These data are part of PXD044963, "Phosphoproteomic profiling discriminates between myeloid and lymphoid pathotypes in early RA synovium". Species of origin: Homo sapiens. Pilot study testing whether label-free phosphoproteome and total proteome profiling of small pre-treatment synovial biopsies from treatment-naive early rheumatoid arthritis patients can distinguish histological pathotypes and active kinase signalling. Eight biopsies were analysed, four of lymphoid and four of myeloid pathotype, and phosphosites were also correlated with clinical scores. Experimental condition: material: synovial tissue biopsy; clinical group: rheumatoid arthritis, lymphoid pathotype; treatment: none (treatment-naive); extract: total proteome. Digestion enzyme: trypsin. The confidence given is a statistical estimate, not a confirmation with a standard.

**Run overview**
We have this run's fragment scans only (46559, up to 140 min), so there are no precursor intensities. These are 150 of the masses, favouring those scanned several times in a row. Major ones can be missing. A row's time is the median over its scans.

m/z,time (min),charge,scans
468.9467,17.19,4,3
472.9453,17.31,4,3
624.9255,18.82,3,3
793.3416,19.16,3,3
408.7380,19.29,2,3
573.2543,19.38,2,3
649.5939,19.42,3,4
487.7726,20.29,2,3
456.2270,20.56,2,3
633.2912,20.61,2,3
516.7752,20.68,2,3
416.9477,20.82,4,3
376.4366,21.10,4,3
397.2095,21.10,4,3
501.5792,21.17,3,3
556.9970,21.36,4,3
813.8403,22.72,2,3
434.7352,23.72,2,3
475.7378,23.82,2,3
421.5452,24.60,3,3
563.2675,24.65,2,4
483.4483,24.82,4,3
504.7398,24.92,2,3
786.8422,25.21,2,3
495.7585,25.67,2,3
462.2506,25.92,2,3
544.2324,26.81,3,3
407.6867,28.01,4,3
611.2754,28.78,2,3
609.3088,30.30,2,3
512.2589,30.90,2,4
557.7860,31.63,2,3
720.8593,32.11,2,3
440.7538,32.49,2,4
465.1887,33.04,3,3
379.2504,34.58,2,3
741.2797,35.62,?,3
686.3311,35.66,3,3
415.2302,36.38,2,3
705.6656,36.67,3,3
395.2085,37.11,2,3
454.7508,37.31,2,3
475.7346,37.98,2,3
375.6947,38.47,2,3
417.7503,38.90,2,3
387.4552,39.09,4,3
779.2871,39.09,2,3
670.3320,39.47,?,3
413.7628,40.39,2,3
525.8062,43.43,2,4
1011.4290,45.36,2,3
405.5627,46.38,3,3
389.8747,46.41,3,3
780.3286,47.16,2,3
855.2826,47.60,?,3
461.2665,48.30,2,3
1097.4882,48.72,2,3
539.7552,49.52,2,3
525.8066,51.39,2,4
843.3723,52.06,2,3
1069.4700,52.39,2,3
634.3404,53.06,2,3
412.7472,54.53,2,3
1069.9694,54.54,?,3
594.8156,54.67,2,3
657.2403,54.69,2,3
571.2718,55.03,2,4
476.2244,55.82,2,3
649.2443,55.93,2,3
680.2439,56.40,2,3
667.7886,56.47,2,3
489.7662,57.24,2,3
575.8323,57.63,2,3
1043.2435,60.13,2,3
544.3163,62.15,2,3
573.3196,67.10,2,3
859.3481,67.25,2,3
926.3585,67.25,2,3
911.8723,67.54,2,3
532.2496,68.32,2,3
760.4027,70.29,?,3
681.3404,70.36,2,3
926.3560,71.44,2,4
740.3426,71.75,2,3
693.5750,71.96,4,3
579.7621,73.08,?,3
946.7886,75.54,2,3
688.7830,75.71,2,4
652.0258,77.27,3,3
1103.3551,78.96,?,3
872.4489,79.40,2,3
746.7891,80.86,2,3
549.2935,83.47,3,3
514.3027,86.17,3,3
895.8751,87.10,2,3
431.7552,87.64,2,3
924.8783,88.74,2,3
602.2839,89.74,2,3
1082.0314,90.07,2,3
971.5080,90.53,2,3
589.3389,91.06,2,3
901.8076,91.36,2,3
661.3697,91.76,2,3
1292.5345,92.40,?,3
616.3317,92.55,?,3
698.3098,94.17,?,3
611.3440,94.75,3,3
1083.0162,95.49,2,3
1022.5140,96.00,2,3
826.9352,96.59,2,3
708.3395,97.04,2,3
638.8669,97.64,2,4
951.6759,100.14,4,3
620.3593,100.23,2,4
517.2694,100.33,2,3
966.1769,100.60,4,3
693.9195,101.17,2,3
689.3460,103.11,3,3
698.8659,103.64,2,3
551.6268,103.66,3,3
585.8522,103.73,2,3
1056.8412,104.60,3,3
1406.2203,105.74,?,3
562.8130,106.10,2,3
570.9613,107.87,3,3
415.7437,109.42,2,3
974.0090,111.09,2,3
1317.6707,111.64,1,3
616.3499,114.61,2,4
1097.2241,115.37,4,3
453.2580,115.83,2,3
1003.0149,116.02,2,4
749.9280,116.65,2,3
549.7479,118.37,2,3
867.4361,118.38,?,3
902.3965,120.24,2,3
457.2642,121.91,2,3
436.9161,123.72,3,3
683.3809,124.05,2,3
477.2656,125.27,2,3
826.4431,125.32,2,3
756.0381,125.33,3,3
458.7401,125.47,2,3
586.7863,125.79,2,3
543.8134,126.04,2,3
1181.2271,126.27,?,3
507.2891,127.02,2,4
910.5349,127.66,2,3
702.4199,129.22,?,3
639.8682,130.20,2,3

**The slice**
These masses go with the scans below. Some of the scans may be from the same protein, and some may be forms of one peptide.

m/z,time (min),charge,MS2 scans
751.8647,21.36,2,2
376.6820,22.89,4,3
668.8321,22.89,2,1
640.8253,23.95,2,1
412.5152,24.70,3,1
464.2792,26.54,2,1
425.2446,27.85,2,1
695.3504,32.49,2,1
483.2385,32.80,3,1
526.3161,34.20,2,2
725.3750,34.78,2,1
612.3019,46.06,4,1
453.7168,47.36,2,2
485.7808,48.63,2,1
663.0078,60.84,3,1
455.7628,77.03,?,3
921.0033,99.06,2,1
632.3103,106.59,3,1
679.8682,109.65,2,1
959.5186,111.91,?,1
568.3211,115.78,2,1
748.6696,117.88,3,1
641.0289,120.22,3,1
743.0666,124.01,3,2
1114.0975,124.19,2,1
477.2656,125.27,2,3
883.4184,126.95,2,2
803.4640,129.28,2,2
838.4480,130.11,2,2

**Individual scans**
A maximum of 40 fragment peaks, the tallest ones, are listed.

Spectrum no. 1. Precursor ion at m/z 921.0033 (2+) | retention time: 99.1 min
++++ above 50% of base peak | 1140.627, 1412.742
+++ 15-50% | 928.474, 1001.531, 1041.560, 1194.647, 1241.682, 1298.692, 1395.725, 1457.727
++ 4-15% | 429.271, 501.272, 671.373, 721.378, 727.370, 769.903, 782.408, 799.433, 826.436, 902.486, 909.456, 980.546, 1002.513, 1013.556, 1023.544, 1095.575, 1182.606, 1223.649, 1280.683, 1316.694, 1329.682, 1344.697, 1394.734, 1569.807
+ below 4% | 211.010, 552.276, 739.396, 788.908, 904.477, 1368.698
Peak labels:
429.271,y4
671.373,b6
799.433,b7 +Q
928.474,b8 +E
1041.560,b9 +I
1140.627,b10 +V
1241.682,b11 +T
1298.692,b12 +G
1412.742,b13 +N
782.408,b7-NH3
1023.544,b9-H2O
1280.683,b12-H2O
1394.734,b13-H2O
1395.725,b13-NH3
Candidate: SKVDQIQEIVTGNPTVI
Estimated confidence: firm

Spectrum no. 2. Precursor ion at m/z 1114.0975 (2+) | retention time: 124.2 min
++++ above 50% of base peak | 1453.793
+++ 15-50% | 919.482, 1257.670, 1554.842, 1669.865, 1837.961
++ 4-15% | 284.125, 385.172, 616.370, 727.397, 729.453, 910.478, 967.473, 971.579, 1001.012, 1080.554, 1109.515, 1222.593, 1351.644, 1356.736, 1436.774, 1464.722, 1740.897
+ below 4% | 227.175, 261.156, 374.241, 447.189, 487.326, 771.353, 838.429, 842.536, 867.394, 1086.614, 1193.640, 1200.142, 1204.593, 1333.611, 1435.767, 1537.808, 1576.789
Peak labels:
261.156,y2 +NK
374.241,y3 +L
487.326,y4 +I
616.370,y5 +E
729.453,y6 +L
842.536,y7 +L
971.579,y8 +Q[Deamidated]
1086.614,y9 +D
1257.670,y11 +GN
1356.736,y12 +V
1453.793,y13 +P
727.397,y13^2+
1554.842,y14 +T
1669.865,y15 +D
1837.961,y17 +PA
919.482,y17^2+
1001.012,y18^2+ +Y
227.175,b2 +LL
1435.767,y13-H2O
1436.774,y13-NH3
1537.808,y14-NH3
910.478,y17-H2O^2+
284.125,internal PAD
385.172,internal PADT
447.189,internal YPAD
Candidate: LLYPADTPVGNDQ[Deamidated]LLEILNK
Estimated confidence: firm

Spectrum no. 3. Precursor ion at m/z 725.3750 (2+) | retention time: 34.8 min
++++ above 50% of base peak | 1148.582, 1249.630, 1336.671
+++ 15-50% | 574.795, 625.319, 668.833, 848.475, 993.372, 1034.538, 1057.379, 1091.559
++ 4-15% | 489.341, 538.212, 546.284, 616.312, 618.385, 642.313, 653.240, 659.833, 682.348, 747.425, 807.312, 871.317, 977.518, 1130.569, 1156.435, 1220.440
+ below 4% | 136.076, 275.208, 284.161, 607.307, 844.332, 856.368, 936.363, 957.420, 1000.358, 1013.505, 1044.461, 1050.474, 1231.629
Peak labels:
275.208,y2 +KK
489.341,y4 +TL
618.385,y5 +E
747.425,y6 +E
848.475,y7 +T
977.518,y8 +E
1034.538,y9 +G
1091.559,y10 +G
546.284,y10^2+
1148.582,y11 +G
574.795,y11^2+
1249.630,y12 +T
625.319,y12^2+
1336.671,y13 +S
668.833,y13^2+
1130.569,y11-H2O
1231.629,y12-H2O
616.312,y12-H2O^2+
659.833,y13-H2O^2+
284.161,b3-H2O
Candidate: ISTGGGETEETLKK
Estimated confidence: firm

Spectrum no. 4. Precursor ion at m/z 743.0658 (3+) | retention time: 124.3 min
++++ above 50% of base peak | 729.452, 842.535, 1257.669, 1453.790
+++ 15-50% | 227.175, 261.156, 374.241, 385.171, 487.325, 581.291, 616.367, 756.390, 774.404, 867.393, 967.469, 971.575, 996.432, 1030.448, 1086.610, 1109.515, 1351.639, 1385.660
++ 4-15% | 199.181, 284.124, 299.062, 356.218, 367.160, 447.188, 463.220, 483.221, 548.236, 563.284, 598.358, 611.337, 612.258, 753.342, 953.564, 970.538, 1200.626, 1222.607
The same neutral mass as scan 2, at another charge and at about the same time. Recurring here: scan 2's y4, y5, y6, y7, y8, y9, y11 and y13.
Peak labels:
261.156,y2 +NK
374.241,y3 +L
487.325,y4 +I
616.367,y5 +E
729.452,y6 +L
842.535,y7 +L
971.575,y8 +Q[Deamidated]
1086.610,y9 +D
1257.669,y11 +GN
1453.790,y13 +PV
227.175,b2 +LL
774.404,b7
1385.660,b13
598.358,y5-H2O
953.564,y8-H2O
756.390,b7-H2O
199.181,a2
284.124,internal PAD
356.218,internal Q[Deamidated]LL
385.171,internal PADT
447.188,internal YPAD
483.221,internal PVGND
581.291,internal PADTPV
Candidate: LLYPADTPVGNDQ[Deamidated]LLEILNK
Estimated confidence: firm

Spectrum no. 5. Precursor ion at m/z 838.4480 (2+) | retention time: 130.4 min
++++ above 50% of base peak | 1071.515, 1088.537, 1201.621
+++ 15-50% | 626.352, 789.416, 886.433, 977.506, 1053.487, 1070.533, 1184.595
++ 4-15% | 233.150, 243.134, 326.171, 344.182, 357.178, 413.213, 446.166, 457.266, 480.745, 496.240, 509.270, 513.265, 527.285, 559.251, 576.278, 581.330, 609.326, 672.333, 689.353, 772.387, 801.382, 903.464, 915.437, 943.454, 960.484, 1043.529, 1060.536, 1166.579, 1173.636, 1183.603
Peak labels:
233.150,y2 +TI
513.265,b5
626.352,b6 +L
789.416,b7 +Y
903.464,b8 +N
960.484,b9 +G
1088.537,b10 +Q
1201.621,b11 +I
344.182,y3-H2O
457.266,y4-H2O
496.240,b5-NH3
609.326,b6-NH3
772.387,b7-NH3
886.433,b8-NH3
943.454,b9-NH3
1070.533,b10-H2O
1071.515,b10-NH3
1183.603,b11-H2O
1184.595,b11-NH3
1060.536,a10
243.134,internal EL
357.178,internal LNE
413.213,internal NGQI
Candidate: VGLNELYNGQILETI
Estimated confidence: firm

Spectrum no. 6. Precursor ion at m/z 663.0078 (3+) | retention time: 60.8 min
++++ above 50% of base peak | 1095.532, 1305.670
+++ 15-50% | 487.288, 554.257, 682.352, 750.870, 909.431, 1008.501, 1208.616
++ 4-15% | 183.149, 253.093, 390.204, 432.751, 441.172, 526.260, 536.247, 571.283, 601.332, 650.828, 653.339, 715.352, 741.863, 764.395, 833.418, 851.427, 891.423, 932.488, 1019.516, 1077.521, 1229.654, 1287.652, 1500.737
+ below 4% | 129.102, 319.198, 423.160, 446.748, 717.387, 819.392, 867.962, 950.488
Peak labels: -
Candidate: unknown

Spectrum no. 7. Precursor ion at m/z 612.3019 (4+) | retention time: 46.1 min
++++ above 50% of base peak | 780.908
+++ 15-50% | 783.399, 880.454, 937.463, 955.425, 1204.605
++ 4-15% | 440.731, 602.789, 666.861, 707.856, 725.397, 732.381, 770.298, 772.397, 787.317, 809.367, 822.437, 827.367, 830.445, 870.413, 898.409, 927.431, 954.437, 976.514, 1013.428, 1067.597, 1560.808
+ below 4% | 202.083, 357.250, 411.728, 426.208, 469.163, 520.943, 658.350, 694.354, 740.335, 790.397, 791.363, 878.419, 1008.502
Peak labels:
357.250,y3 +PLK
1067.597,y9
666.861,y11^2+ +QH
732.381,y12^2+ +M
1560.808,y13 +P
780.908,y13^2+
520.943,y13^3+
830.445,y14^2+ +V
202.083,b2 +SN
787.317,b8
658.350,y11-NH3^2+
772.397,y13-NH3^2+
770.298,b8-NH3
Candidate: SNVEGDNAVPMQHNNRPTQPLK
Estimated confidence: good

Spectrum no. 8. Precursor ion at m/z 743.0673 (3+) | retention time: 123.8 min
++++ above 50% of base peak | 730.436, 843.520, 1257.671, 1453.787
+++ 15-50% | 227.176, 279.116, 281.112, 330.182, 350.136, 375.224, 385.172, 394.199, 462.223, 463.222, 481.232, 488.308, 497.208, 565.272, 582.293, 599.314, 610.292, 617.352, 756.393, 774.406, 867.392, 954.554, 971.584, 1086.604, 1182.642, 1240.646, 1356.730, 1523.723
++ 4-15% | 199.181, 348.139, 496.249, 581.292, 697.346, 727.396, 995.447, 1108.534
The same neutral mass as scan 2, in a different charge state and at about the same time. A modification may sit on another residue here, which would move the fragments between the two sites. Recurring here: scan 2's b2, y8, y9, y11, y12, y13 and y13^2+.
Peak labels:
375.224,y3 +LN[Deamidated]K
488.308,y4 +I
617.352,y5 +E
730.436,y6 +L
843.520,y7 +L
971.584,y8 +Q
1086.604,y9 +D
1257.671,y11 +GN
1356.730,y12 +V
1453.787,y13 +P
727.396,y13^2+
227.176,b2 +LL
774.406,b7
954.554,y8-NH3
1182.642,y10-H2O
1240.646,y11-NH3
756.393,b7-H2O
199.181,a2
385.172,internal PADT
581.292,internal PADTPV
Candidate: LLYPADTPVGNDQLLEILN[Deamidated]K
Estimated confidence: good

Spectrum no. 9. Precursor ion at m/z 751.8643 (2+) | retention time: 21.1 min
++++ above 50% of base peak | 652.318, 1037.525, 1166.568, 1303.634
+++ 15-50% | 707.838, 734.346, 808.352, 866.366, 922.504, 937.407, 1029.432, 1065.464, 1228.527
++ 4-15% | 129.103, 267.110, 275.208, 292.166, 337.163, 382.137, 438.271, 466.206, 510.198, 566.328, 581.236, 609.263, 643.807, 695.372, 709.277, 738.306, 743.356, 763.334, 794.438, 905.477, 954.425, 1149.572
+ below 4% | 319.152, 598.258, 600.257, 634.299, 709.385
Peak labels:
275.208,y2 +KK
438.271,y3 +Y
566.328,y4 +Q
695.372,y5 +E
794.438,y6 +V
922.504,y7 +Q
1037.525,y8 +D
1166.568,y9 +E
1303.634,y10 +H
652.318,y10^2+
337.163,b3 +AQH
466.206,b4 +E
581.236,b5 +D
808.352,b7 +QV
937.407,b8 +E
1065.464,b9 +Q
1228.527,b10 +Y
129.103,y1-H2O
905.477,y7-NH3
643.807,y10-NH3^2+
707.838,y11-NH3^2+
319.152,b3-H2O
743.356,precursor-NH3^2+
267.110,internal HE
292.166,internal YK
382.137,internal HED
510.198,internal QHED
Candidate: AQHEDQVEQYKK
Estimated confidence: firm

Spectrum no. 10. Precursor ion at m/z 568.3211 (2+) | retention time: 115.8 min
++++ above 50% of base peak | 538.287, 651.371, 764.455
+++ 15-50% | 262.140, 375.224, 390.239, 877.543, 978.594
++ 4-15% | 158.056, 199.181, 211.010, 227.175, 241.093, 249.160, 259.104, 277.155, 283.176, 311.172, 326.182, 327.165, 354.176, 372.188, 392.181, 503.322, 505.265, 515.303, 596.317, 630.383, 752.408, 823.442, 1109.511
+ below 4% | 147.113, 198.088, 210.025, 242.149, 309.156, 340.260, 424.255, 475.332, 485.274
Peak labels:
147.113,y1 +K
262.140,y2 +D
375.224,y3 +L
538.287,y4 +Y
651.371,y5 +I
764.455,y6 +I
877.543,y7 +L
978.594,y8 +T
158.056,b1 +[Carbamyl]-N
259.104,b2 +T
372.188,b3 +L
485.274,b4 +I
241.093,b2-H2O
354.176,b3-H2O
199.181,internal LI-CO
227.175,internal LI
249.160,internal IY-CO
277.155,internal IY
340.260,internal LII
390.239,internal IIY
392.181,internal YLD
503.322,internal LIIY
505.265,internal IYLD
Candidate: [Carbamyl]-NTLIIYLDK
Estimated confidence: good

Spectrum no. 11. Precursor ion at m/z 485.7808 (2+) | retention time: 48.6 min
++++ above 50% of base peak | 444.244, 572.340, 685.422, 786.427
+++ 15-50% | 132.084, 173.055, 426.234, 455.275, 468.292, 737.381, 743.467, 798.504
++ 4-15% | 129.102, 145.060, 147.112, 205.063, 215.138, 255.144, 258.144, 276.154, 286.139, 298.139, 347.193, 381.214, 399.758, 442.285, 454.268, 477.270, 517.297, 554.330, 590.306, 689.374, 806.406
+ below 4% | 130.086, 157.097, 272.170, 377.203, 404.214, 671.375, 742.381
Peak labels:
147.112,y1 +K
276.154,y2 +E
347.193,y3 +A
444.244,y4 +P
572.340,y5 +K
685.422,y6 +I
798.504,y7 +I
399.758,y7^2+
173.055,b1 +[Carbamyl]-E
286.139,b2 +I
129.102,y1-H2O
130.086,y1-NH3
426.234,y4-H2O
554.330,y5-H2O
381.214,b3-H2O
404.214,b7-NH3^2+
145.060,a1
258.144,a2
477.270,precursor-NH3^2+
298.139,internal PAE
Candidate: [Carbamyl]-EIIKPAEK
Estimated confidence: good

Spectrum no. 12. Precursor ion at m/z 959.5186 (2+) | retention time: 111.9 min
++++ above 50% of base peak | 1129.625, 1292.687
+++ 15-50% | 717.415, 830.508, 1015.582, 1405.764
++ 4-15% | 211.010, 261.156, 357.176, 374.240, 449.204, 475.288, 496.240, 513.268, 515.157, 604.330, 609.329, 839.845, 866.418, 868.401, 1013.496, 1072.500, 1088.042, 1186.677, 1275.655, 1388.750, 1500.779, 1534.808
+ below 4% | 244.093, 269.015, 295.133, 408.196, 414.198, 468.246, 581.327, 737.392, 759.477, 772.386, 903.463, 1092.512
Compared with scan 5, this peptide measures about 242.14 Da heavier. Recurring here: scan 5's b5 and b8. Shifted by that mass: that scan's y2 to 475.288 (y5 here).
Peak labels:
261.156,y3 +GGK
374.240,y4 +I
475.288,y5 +T
604.330,y6 +E
717.415,y7 +L
1015.582,y10 +GQI
1129.625,y11 +N
1292.687,y12 +Y
1405.764,y13 +L
1534.808,y14 +E
513.268,b5
903.463,b8 +LYN
1275.655,y12-NH3
1388.750,y13-NH3
496.240,b5-NH3
609.329,b6-NH3
772.386,b7-NH3
244.093,internal NE
357.176,internal LNE
414.198,internal GLNE
Candidate: VGLNELYNGQILETIGGK
Estimated confidence: firm

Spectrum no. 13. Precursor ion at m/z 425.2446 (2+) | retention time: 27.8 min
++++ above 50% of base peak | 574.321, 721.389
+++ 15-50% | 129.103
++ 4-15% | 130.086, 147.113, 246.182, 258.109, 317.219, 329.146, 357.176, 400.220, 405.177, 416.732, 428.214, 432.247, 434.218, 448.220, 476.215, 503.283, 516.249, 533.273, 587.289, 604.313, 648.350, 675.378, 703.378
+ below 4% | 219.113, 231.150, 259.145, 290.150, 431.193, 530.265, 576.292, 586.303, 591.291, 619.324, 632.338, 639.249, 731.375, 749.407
Peak labels:
147.113,y1 +K
246.182,y2 +V
317.219,y3 +A
432.247,y4 +D
503.283,y5 +A
574.321,y6 +A
721.389,y7 +F
533.273,b5
604.313,b6 +A
703.378,b7 +V
129.103,y1-H2O
130.086,y1-NH3
259.145,b2-NH3
516.249,b5-NH3
586.303,b6-H2O
587.289,b6-NH3
416.732,precursor-NH3^2+
219.113,internal FA
258.109,internal AAD
290.150,internal FAA
329.146,internal AADA
357.176,internal ADAV
405.177,internal FAAD
Candidate: KFAADAVK
Estimated confidence: firm

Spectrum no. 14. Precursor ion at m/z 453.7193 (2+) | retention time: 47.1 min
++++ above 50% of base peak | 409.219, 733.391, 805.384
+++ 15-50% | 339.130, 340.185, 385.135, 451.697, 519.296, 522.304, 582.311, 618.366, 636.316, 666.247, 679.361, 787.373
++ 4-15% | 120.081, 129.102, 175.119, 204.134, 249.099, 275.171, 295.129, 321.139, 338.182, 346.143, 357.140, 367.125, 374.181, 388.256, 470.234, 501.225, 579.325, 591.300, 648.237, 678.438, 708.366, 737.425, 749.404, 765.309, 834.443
Peak labels:
175.119,y1 +R
338.182,y2 +Y
409.219,y3 +A
522.304,y4 +I
579.325,y5 +G
708.366,y6 +E
805.384,y7 +D[Dehydrated]
385.135,b4
787.373,y7-H2O
367.125,b4-H2O
357.140,a4
Candidate: TD[Dehydrated]EGIAYR
Estimated confidence: good

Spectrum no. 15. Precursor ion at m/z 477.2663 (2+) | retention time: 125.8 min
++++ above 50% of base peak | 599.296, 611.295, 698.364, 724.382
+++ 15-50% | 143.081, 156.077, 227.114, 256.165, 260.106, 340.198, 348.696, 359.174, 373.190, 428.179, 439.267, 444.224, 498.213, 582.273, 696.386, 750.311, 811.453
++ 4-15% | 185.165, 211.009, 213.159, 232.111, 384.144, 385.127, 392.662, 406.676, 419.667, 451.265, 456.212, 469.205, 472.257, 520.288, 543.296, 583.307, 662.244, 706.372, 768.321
Peak labels:
599.296,y4
698.364,y5 +V
811.453,y6 +L
143.081,b1 +[Carbamyl]-V
256.165,b2 +L
582.273,y4-NH3
Candidate: [Carbamyl]-VLVWHTR
Estimated confidence: tentative

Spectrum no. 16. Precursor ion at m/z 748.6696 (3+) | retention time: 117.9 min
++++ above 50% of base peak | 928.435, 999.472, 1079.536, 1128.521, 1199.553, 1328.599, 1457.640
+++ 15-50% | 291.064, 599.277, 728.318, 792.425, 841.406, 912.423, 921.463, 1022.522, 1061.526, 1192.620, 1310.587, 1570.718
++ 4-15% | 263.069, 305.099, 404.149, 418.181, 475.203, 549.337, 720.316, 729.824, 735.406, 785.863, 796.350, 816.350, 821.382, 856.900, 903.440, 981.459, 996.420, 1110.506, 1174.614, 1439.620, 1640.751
Peak labels: -
Candidate: unknown

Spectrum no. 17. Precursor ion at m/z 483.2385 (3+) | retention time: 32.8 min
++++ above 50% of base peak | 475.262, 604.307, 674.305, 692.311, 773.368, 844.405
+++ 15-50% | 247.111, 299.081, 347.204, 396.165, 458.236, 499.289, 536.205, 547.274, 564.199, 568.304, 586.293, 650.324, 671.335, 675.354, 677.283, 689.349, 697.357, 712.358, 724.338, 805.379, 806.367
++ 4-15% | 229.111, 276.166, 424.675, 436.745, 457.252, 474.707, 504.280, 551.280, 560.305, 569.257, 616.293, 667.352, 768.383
Peak labels: -
Candidate: no peptide assigned

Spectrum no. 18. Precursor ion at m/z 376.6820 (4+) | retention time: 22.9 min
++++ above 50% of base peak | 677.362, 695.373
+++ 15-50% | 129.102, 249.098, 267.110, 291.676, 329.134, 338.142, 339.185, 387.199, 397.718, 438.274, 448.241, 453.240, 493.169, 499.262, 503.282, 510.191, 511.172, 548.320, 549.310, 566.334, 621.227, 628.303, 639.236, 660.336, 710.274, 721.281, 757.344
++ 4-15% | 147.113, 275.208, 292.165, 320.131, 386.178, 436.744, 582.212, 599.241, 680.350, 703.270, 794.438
Against scan 9, this peptide measures about 0.98 Da heavier. The peaks in common include scan 9's y2, y3, y4, y5 and y6. Shifted by that mass: that scan's b3 to 338.142, b5 to 582.212.
Peak labels:
147.113,y1 +K
275.208,y2 +K
438.274,y3 +Y
566.334,y4 +Q
695.373,y5 +E
794.438,y6 +V
397.718,y6^2+
338.142,b3 +AQ[Deamidated]H
582.212,b5 +ED
710.274,b6 +Q
129.102,y1-H2O
548.320,y4-H2O
549.310,y4-NH3
677.362,y5-H2O
339.185,y5-H2O^2+
453.240,y7-NH3^2+
320.131,b3-H2O
267.110,internal Q[Deamidated]H
292.165,internal YK
510.191,internal HEDQ
Candidate: AQ[Deamidated]HEDQVEQYKK
Estimated confidence: good

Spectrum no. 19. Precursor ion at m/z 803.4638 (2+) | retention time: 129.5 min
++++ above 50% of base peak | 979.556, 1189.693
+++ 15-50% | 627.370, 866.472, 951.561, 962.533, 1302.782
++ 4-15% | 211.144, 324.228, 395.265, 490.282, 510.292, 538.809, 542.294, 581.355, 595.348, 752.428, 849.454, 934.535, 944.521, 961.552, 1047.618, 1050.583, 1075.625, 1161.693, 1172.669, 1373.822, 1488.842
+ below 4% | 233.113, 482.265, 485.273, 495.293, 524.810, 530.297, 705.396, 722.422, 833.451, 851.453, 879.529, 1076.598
Peak labels:
233.113,y2 +DV
627.370,y6
485.273,b5
542.294,b6 +G
752.428,b8 +PL
866.472,b9 +N
979.556,b10 +I
490.282,b10^2+
538.809,b11^2+ +P
1189.693,b12 +L
595.348,b12^2+
1302.782,b13 +L
1373.822,b14 +A
1488.842,b15 +D
961.552,b10-H2O
962.533,b10-NH3
530.297,b11-NH3^2+
1172.669,b12-NH3
951.561,a10
1161.693,a12
211.144,internal PL
324.228,internal IPL
395.265,internal PLLA
510.292,internal PLLAD
Candidate: KEGGLGPLNIPLLADV
Estimated confidence: firm

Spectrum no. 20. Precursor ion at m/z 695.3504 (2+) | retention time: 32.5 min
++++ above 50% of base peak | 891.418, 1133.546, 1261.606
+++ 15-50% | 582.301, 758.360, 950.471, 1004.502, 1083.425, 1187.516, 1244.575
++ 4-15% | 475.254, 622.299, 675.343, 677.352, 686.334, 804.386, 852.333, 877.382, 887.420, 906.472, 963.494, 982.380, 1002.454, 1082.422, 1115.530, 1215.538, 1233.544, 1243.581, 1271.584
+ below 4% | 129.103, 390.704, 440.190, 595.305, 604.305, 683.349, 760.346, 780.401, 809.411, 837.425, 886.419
Peak labels:
604.305,y5
675.343,y6 +A
804.386,y7 +E
891.418,y8 +S
1004.502,y9 +L
1133.546,y10 +E
1261.606,y11 +Q
1115.530,y10-H2O
1244.575,y11-NH3
622.299,y11-H2O^2+
Candidate: KQELSEAEQATR
Estimated confidence: firm

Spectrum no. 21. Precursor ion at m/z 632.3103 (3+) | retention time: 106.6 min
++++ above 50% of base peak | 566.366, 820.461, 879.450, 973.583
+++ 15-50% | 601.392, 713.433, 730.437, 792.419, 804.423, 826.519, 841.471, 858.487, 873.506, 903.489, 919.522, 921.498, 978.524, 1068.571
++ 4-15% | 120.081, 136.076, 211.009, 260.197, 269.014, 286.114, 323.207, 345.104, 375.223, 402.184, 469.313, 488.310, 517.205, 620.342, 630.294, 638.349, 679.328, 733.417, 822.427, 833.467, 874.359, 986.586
Peak labels:
260.197,y2 +IK
375.223,y3 +D
488.310,y4 +L
601.392,y5 +L
730.437,y6 +E
858.487,y7 +Q
517.205,b4
630.294,b5 +L
874.359,b7 +DE
841.471,y7-NH3
136.076,immonium Y
Candidate: MQ[Deamidated]QQLDEYQELLDIK
Estimated confidence: tentative
Other candidates: MQQQ[Deamidated]LDEYQELLDIK (speculative); MQQ[Deamidated]QLDEYQELLDIK (speculative)
These differ only in where the modification sits.

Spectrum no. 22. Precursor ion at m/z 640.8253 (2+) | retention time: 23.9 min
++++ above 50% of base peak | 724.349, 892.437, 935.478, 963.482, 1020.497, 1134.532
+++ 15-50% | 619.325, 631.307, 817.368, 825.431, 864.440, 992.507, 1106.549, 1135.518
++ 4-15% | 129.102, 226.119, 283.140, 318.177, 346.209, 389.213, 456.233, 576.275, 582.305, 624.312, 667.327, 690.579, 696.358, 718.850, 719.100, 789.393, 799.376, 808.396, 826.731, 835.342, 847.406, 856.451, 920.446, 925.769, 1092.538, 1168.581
Peak labels:
318.177,y3 +GNK
389.213,y4 +A
825.431,y9
456.233,b5
667.327,b7 +PN
724.349,b8 +G
892.437,b10 +PA
963.482,b11 +A
1020.497,b12 +G
1134.532,b13 +N
129.102,y1-H2O
808.396,y9-NH3
582.305,y13-NH3^2+
696.358,a8
864.440,a10
935.478,a11
992.507,a12
1106.549,a13
226.119,internal GPA
Candidate: [Carbamyl]-GGAARPNGPAAGNK
Estimated confidence: tentative

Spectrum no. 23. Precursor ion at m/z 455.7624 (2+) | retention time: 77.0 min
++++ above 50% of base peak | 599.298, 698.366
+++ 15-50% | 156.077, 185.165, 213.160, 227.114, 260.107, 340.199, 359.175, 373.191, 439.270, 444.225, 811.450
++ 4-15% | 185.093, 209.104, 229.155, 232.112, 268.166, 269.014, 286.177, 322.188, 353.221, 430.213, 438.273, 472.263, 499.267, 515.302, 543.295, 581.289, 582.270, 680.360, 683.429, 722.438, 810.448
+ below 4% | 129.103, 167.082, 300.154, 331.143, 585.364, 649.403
Peak labels:
599.298,y4
300.154,y4^2+
698.366,y5 +V
811.450,y6 +L
213.160,b2 +VL
581.289,y4-H2O
582.270,y4-NH3
680.360,y5-H2O
185.165,a2
Candidate: VLVWHTR
Estimated confidence: fair

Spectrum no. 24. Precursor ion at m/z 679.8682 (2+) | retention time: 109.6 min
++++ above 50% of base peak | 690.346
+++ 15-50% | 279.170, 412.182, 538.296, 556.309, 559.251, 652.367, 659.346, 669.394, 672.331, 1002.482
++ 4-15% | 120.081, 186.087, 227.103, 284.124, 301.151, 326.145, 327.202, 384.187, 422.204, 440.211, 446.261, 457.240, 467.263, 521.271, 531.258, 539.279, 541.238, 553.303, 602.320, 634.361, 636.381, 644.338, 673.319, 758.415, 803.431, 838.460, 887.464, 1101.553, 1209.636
Peak labels:
279.170,y2 +FI
690.346,y6
803.431,y7 +I
327.202,b3 +VLN
556.309,b6 +ASA
669.394,b7 +I
672.331,y6-H2O
673.319,y6-NH3
467.263,b5-H2O
538.296,b6-H2O
539.279,b6-NH3
652.367,b7-NH3
1209.636,b12-H2O
186.087,internal NA
227.103,internal PE
284.124,internal PEG
412.182,internal PEGQ
559.251,internal PEGQF
120.081,immonium F
Candidate: VLNASAIPEGQFI
Estimated confidence: good

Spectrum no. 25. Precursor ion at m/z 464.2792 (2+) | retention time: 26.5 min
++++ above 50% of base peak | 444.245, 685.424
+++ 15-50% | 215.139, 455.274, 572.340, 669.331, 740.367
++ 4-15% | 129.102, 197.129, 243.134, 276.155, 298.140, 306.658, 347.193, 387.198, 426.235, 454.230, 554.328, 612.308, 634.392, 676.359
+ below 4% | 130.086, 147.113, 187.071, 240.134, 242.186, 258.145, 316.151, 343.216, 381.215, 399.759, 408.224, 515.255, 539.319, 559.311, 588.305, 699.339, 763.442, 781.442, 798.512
Compared with scan 11, the neutral mass is about 43.00 Da lighter. The peaks in common include that scan's y1, y2, y3, y4, y5, y6, y7 and y7^2+. Moved by the same mass: scan 11's b2 to 243.134.
Peak labels:
147.113,y1 +K
276.155,y2 +E
347.193,y3 +A
444.245,y4 +P
572.340,y5 +K
685.424,y6 +I
343.216,y6^2+
798.512,y7 +I
399.759,y7^2+
243.134,b2 +EI
781.442,b7
129.102,y1-H2O
130.086,y1-NH3
258.145,y2-H2O
426.235,y4-H2O
554.328,y5-H2O
634.392,b6-H2O
763.442,b7-H2O
215.139,a2
455.274,precursor-H2O^2+
242.186,internal IK
298.140,internal PAE
Candidate: EIIKPAEK
Estimated confidence: firm

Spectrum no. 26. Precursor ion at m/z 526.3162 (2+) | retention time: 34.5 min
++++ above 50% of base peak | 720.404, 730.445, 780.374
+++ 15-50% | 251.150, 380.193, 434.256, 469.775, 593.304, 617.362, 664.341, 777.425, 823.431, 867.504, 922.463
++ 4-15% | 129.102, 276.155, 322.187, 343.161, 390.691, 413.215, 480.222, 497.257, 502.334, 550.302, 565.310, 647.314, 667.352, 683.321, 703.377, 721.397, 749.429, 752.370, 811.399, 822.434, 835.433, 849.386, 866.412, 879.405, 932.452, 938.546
Peak labels:
617.362,y6
730.445,y7 +L
867.504,y8 +H
434.256,y8^2+
938.546,y9 +A
469.775,y9^2+
322.187,b3 +LAH
129.102,y1-H2O
Candidate: LAHLLASAQK
Estimated confidence: fair

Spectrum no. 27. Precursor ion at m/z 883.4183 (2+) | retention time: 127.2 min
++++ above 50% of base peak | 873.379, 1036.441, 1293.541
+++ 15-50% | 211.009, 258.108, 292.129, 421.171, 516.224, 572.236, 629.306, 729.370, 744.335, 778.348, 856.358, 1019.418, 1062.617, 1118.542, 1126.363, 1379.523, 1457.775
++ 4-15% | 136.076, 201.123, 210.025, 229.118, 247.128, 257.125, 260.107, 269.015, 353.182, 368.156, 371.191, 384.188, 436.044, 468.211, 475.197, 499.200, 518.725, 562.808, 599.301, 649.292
Peak labels:
247.128,y2 +DI
260.107,b2 +MQ
516.224,b4 +QQ
629.306,b5 +L
744.335,b6 +D
873.379,b7 +E
1036.441,b8 +Y
1293.541,b10 +QE
229.118,y2-H2O
499.200,b4-NH3
856.358,b7-NH3
1019.418,b8-NH3
257.125,internal QQ
258.108,internal QE
292.129,internal YQ
353.182,internal QEL-H2O
371.191,internal QEL
421.171,internal EYQ
136.076,immonium Y
Candidate: MQQQLDEYQELLDI
Estimated confidence: firm

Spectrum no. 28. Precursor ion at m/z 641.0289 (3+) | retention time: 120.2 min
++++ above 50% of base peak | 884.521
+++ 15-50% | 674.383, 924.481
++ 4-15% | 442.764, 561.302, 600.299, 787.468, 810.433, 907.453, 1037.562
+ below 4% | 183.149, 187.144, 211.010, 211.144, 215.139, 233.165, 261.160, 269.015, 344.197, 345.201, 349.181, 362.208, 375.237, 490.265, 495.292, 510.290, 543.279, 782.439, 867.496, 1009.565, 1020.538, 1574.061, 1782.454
Peak labels:
375.237,y3 +VTR
490.265,y4 +D
561.302,y5 +A
674.383,y6 +L
787.468,y7 +L
884.521,y8 +P
442.764,y8^2+
543.279,b5
600.299,b6 +G
349.181,b7^2+ +P
810.433,b8 +L
924.481,b9 +N
1037.562,b10 +I
867.496,y8-NH3
907.453,b9-NH3
1020.538,b10-NH3
782.439,a8
1009.565,a10
183.149,internal PL-CO
211.144,internal PL
510.290,internal PLLAD
Candidate: K[Carboxymethyl]EGGLGPLNIPLLADVTR
Estimated confidence: fair

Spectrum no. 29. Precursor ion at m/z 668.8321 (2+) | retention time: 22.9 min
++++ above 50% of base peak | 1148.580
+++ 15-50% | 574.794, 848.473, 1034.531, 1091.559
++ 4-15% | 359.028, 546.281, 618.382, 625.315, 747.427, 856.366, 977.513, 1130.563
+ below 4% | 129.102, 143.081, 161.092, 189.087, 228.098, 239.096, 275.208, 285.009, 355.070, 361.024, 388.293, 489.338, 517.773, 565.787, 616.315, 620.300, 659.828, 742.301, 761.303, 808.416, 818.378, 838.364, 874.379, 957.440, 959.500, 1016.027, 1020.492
Compared with scan 3, the neutral mass is about 113.09 Da lighter. Recurring here: that scan's y7, y8, y9, y10, y10^2+, y11, y11^2+ and y12^2+.
Peak labels:
275.208,y2 +KK
388.293,y3 +L
489.338,y4 +T
618.382,y5 +E
747.427,y6 +E
848.473,y7 +T
977.513,y8 +E
1034.531,y9 +G
517.773,y9^2+
1091.559,y10 +G
546.281,y10^2+
1148.580,y11 +G
574.794,y11^2+
625.315,y12^2+ +T
189.087,b2 +ST
129.102,y1-H2O
959.500,y8-H2O
1130.563,y11-H2O
565.787,y11-H2O^2+
616.315,y12-H2O^2+
228.098,b3-H2O
161.092,a2
659.828,precursor-H2O^2+
Candidate: STGGGETEETLKK
Estimated confidence: firm

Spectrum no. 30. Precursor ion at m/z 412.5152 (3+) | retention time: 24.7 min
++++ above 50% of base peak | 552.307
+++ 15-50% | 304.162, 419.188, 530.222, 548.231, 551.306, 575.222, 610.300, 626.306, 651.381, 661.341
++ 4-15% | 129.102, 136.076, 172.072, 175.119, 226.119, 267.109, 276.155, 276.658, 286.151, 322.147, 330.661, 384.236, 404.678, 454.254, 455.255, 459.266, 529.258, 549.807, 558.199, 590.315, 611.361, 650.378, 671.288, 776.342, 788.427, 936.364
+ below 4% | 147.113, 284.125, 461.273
Peak labels:
175.119,y1 +R
304.162,y2 +E
419.188,y3 +D
548.231,y4 +E
776.342,y6 +DL
936.364,y7 +C[Carbamidomethyl]
172.072,b2 +GN
575.222,b5 +KC[Carbamidomethyl]D
286.151,y2-H2O
530.222,y4-H2O
558.199,b5-NH3
671.288,b6-NH3
Candidate: GNKC[Carbamidomethyl]DLEDER
Estimated confidence: firm

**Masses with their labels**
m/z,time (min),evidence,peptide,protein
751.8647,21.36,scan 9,AQHEDQVEQYKK,LMNA
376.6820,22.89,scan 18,AQ[Deamidated]HEDQVEQYKK,LMNA
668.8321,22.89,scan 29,STGGGETEETLKK,POSTN
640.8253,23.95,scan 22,[Carbamyl]-GGAARPNGPAAGNK (uncertain),"RAB5C, if the peptide is right"
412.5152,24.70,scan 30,GNKC[Carbamidomethyl]DLEDER,RAP1A (or a close relative)
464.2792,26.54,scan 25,EIIKPAEK,POSTN
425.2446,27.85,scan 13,KFAADAVK,TALDO1
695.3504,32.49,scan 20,KQELSEAEQATR,C3
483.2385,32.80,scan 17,not assigned,-
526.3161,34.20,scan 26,LAHLLASAQK (uncertain),-
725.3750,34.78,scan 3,ISTGGGETEETLKK,POSTN
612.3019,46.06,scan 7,SNVEGDNAVPMQHNNRPTQPLK,CA1
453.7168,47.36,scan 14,TD[Dehydrated]EGIAYR,PRDX2
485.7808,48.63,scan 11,[Carbamyl]-EIIKPAEK,POSTN
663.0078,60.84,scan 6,not assigned,-
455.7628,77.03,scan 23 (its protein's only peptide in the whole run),VLVWHTR (uncertain),"B3GAT2 (or a close relative), if the peptide is right (rests on one peptide)"
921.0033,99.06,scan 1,SKVDQIQEIVTGNPTVI,IQGAP1
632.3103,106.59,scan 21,MQ[Deamidated]QQLDEYQELLDIK (site uncertain),LMNA
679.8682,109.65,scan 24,VLNASAIPEGQFI,MYH2 (or a close relative)
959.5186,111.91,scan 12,VGLNELYNGQILETIGGK,POSTN
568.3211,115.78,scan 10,[Carbamyl]-NTLIIYLDK,C3
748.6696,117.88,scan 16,not assigned,-
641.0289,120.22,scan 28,K[Carboxymethyl]EGGLGPLNIPLLADVTR (uncertain),"PRDX2, if the peptide is right"
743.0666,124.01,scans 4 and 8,LLYPADTPVGNDQ[Deamidated]LLEILNK,POSTN
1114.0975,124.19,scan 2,LLYPADTPVGNDQ[Deamidated]LLEILNK,POSTN
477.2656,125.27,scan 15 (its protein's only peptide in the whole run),[Carbamyl]-VLVWHTR (uncertain),"B3GAT2 (or a close relative), if the peptide is right (rests on one peptide)"
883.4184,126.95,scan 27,MQQQLDEYQELLDI,LMNA
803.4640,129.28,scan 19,KEGGLGPLNIPLLADV,PRDX2
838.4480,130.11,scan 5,VGLNELYNGQILETI,POSTN

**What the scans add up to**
- Scans 2, 3, 4, 5, 8, 11, 12, 25 and 29: 6 peptides of Periostin (POSTN, Q15063). These scans cover residues 438-455, 490-497, 627-646 and 765-778 of its 836 residues.
- Scans 9, 18, 21 and 27: 3 peptides of Prelamin-A/C (LMNA, P02545). These scans cover residues 250-261 and 352-366 of its 664 residues.
- Scans 10 and 20: 2 peptides of Complement C3 (C3, P01024). These scans cover residues 428-439 and 1442-1450 of its 1663 residues.
- Scans 14 and 19: 2 peptides of Peroxiredoxin-2 (PRDX2, P32119). These scans cover residues 92-107 and 120-127 of its 198 residues. Scan 28 may belong here too.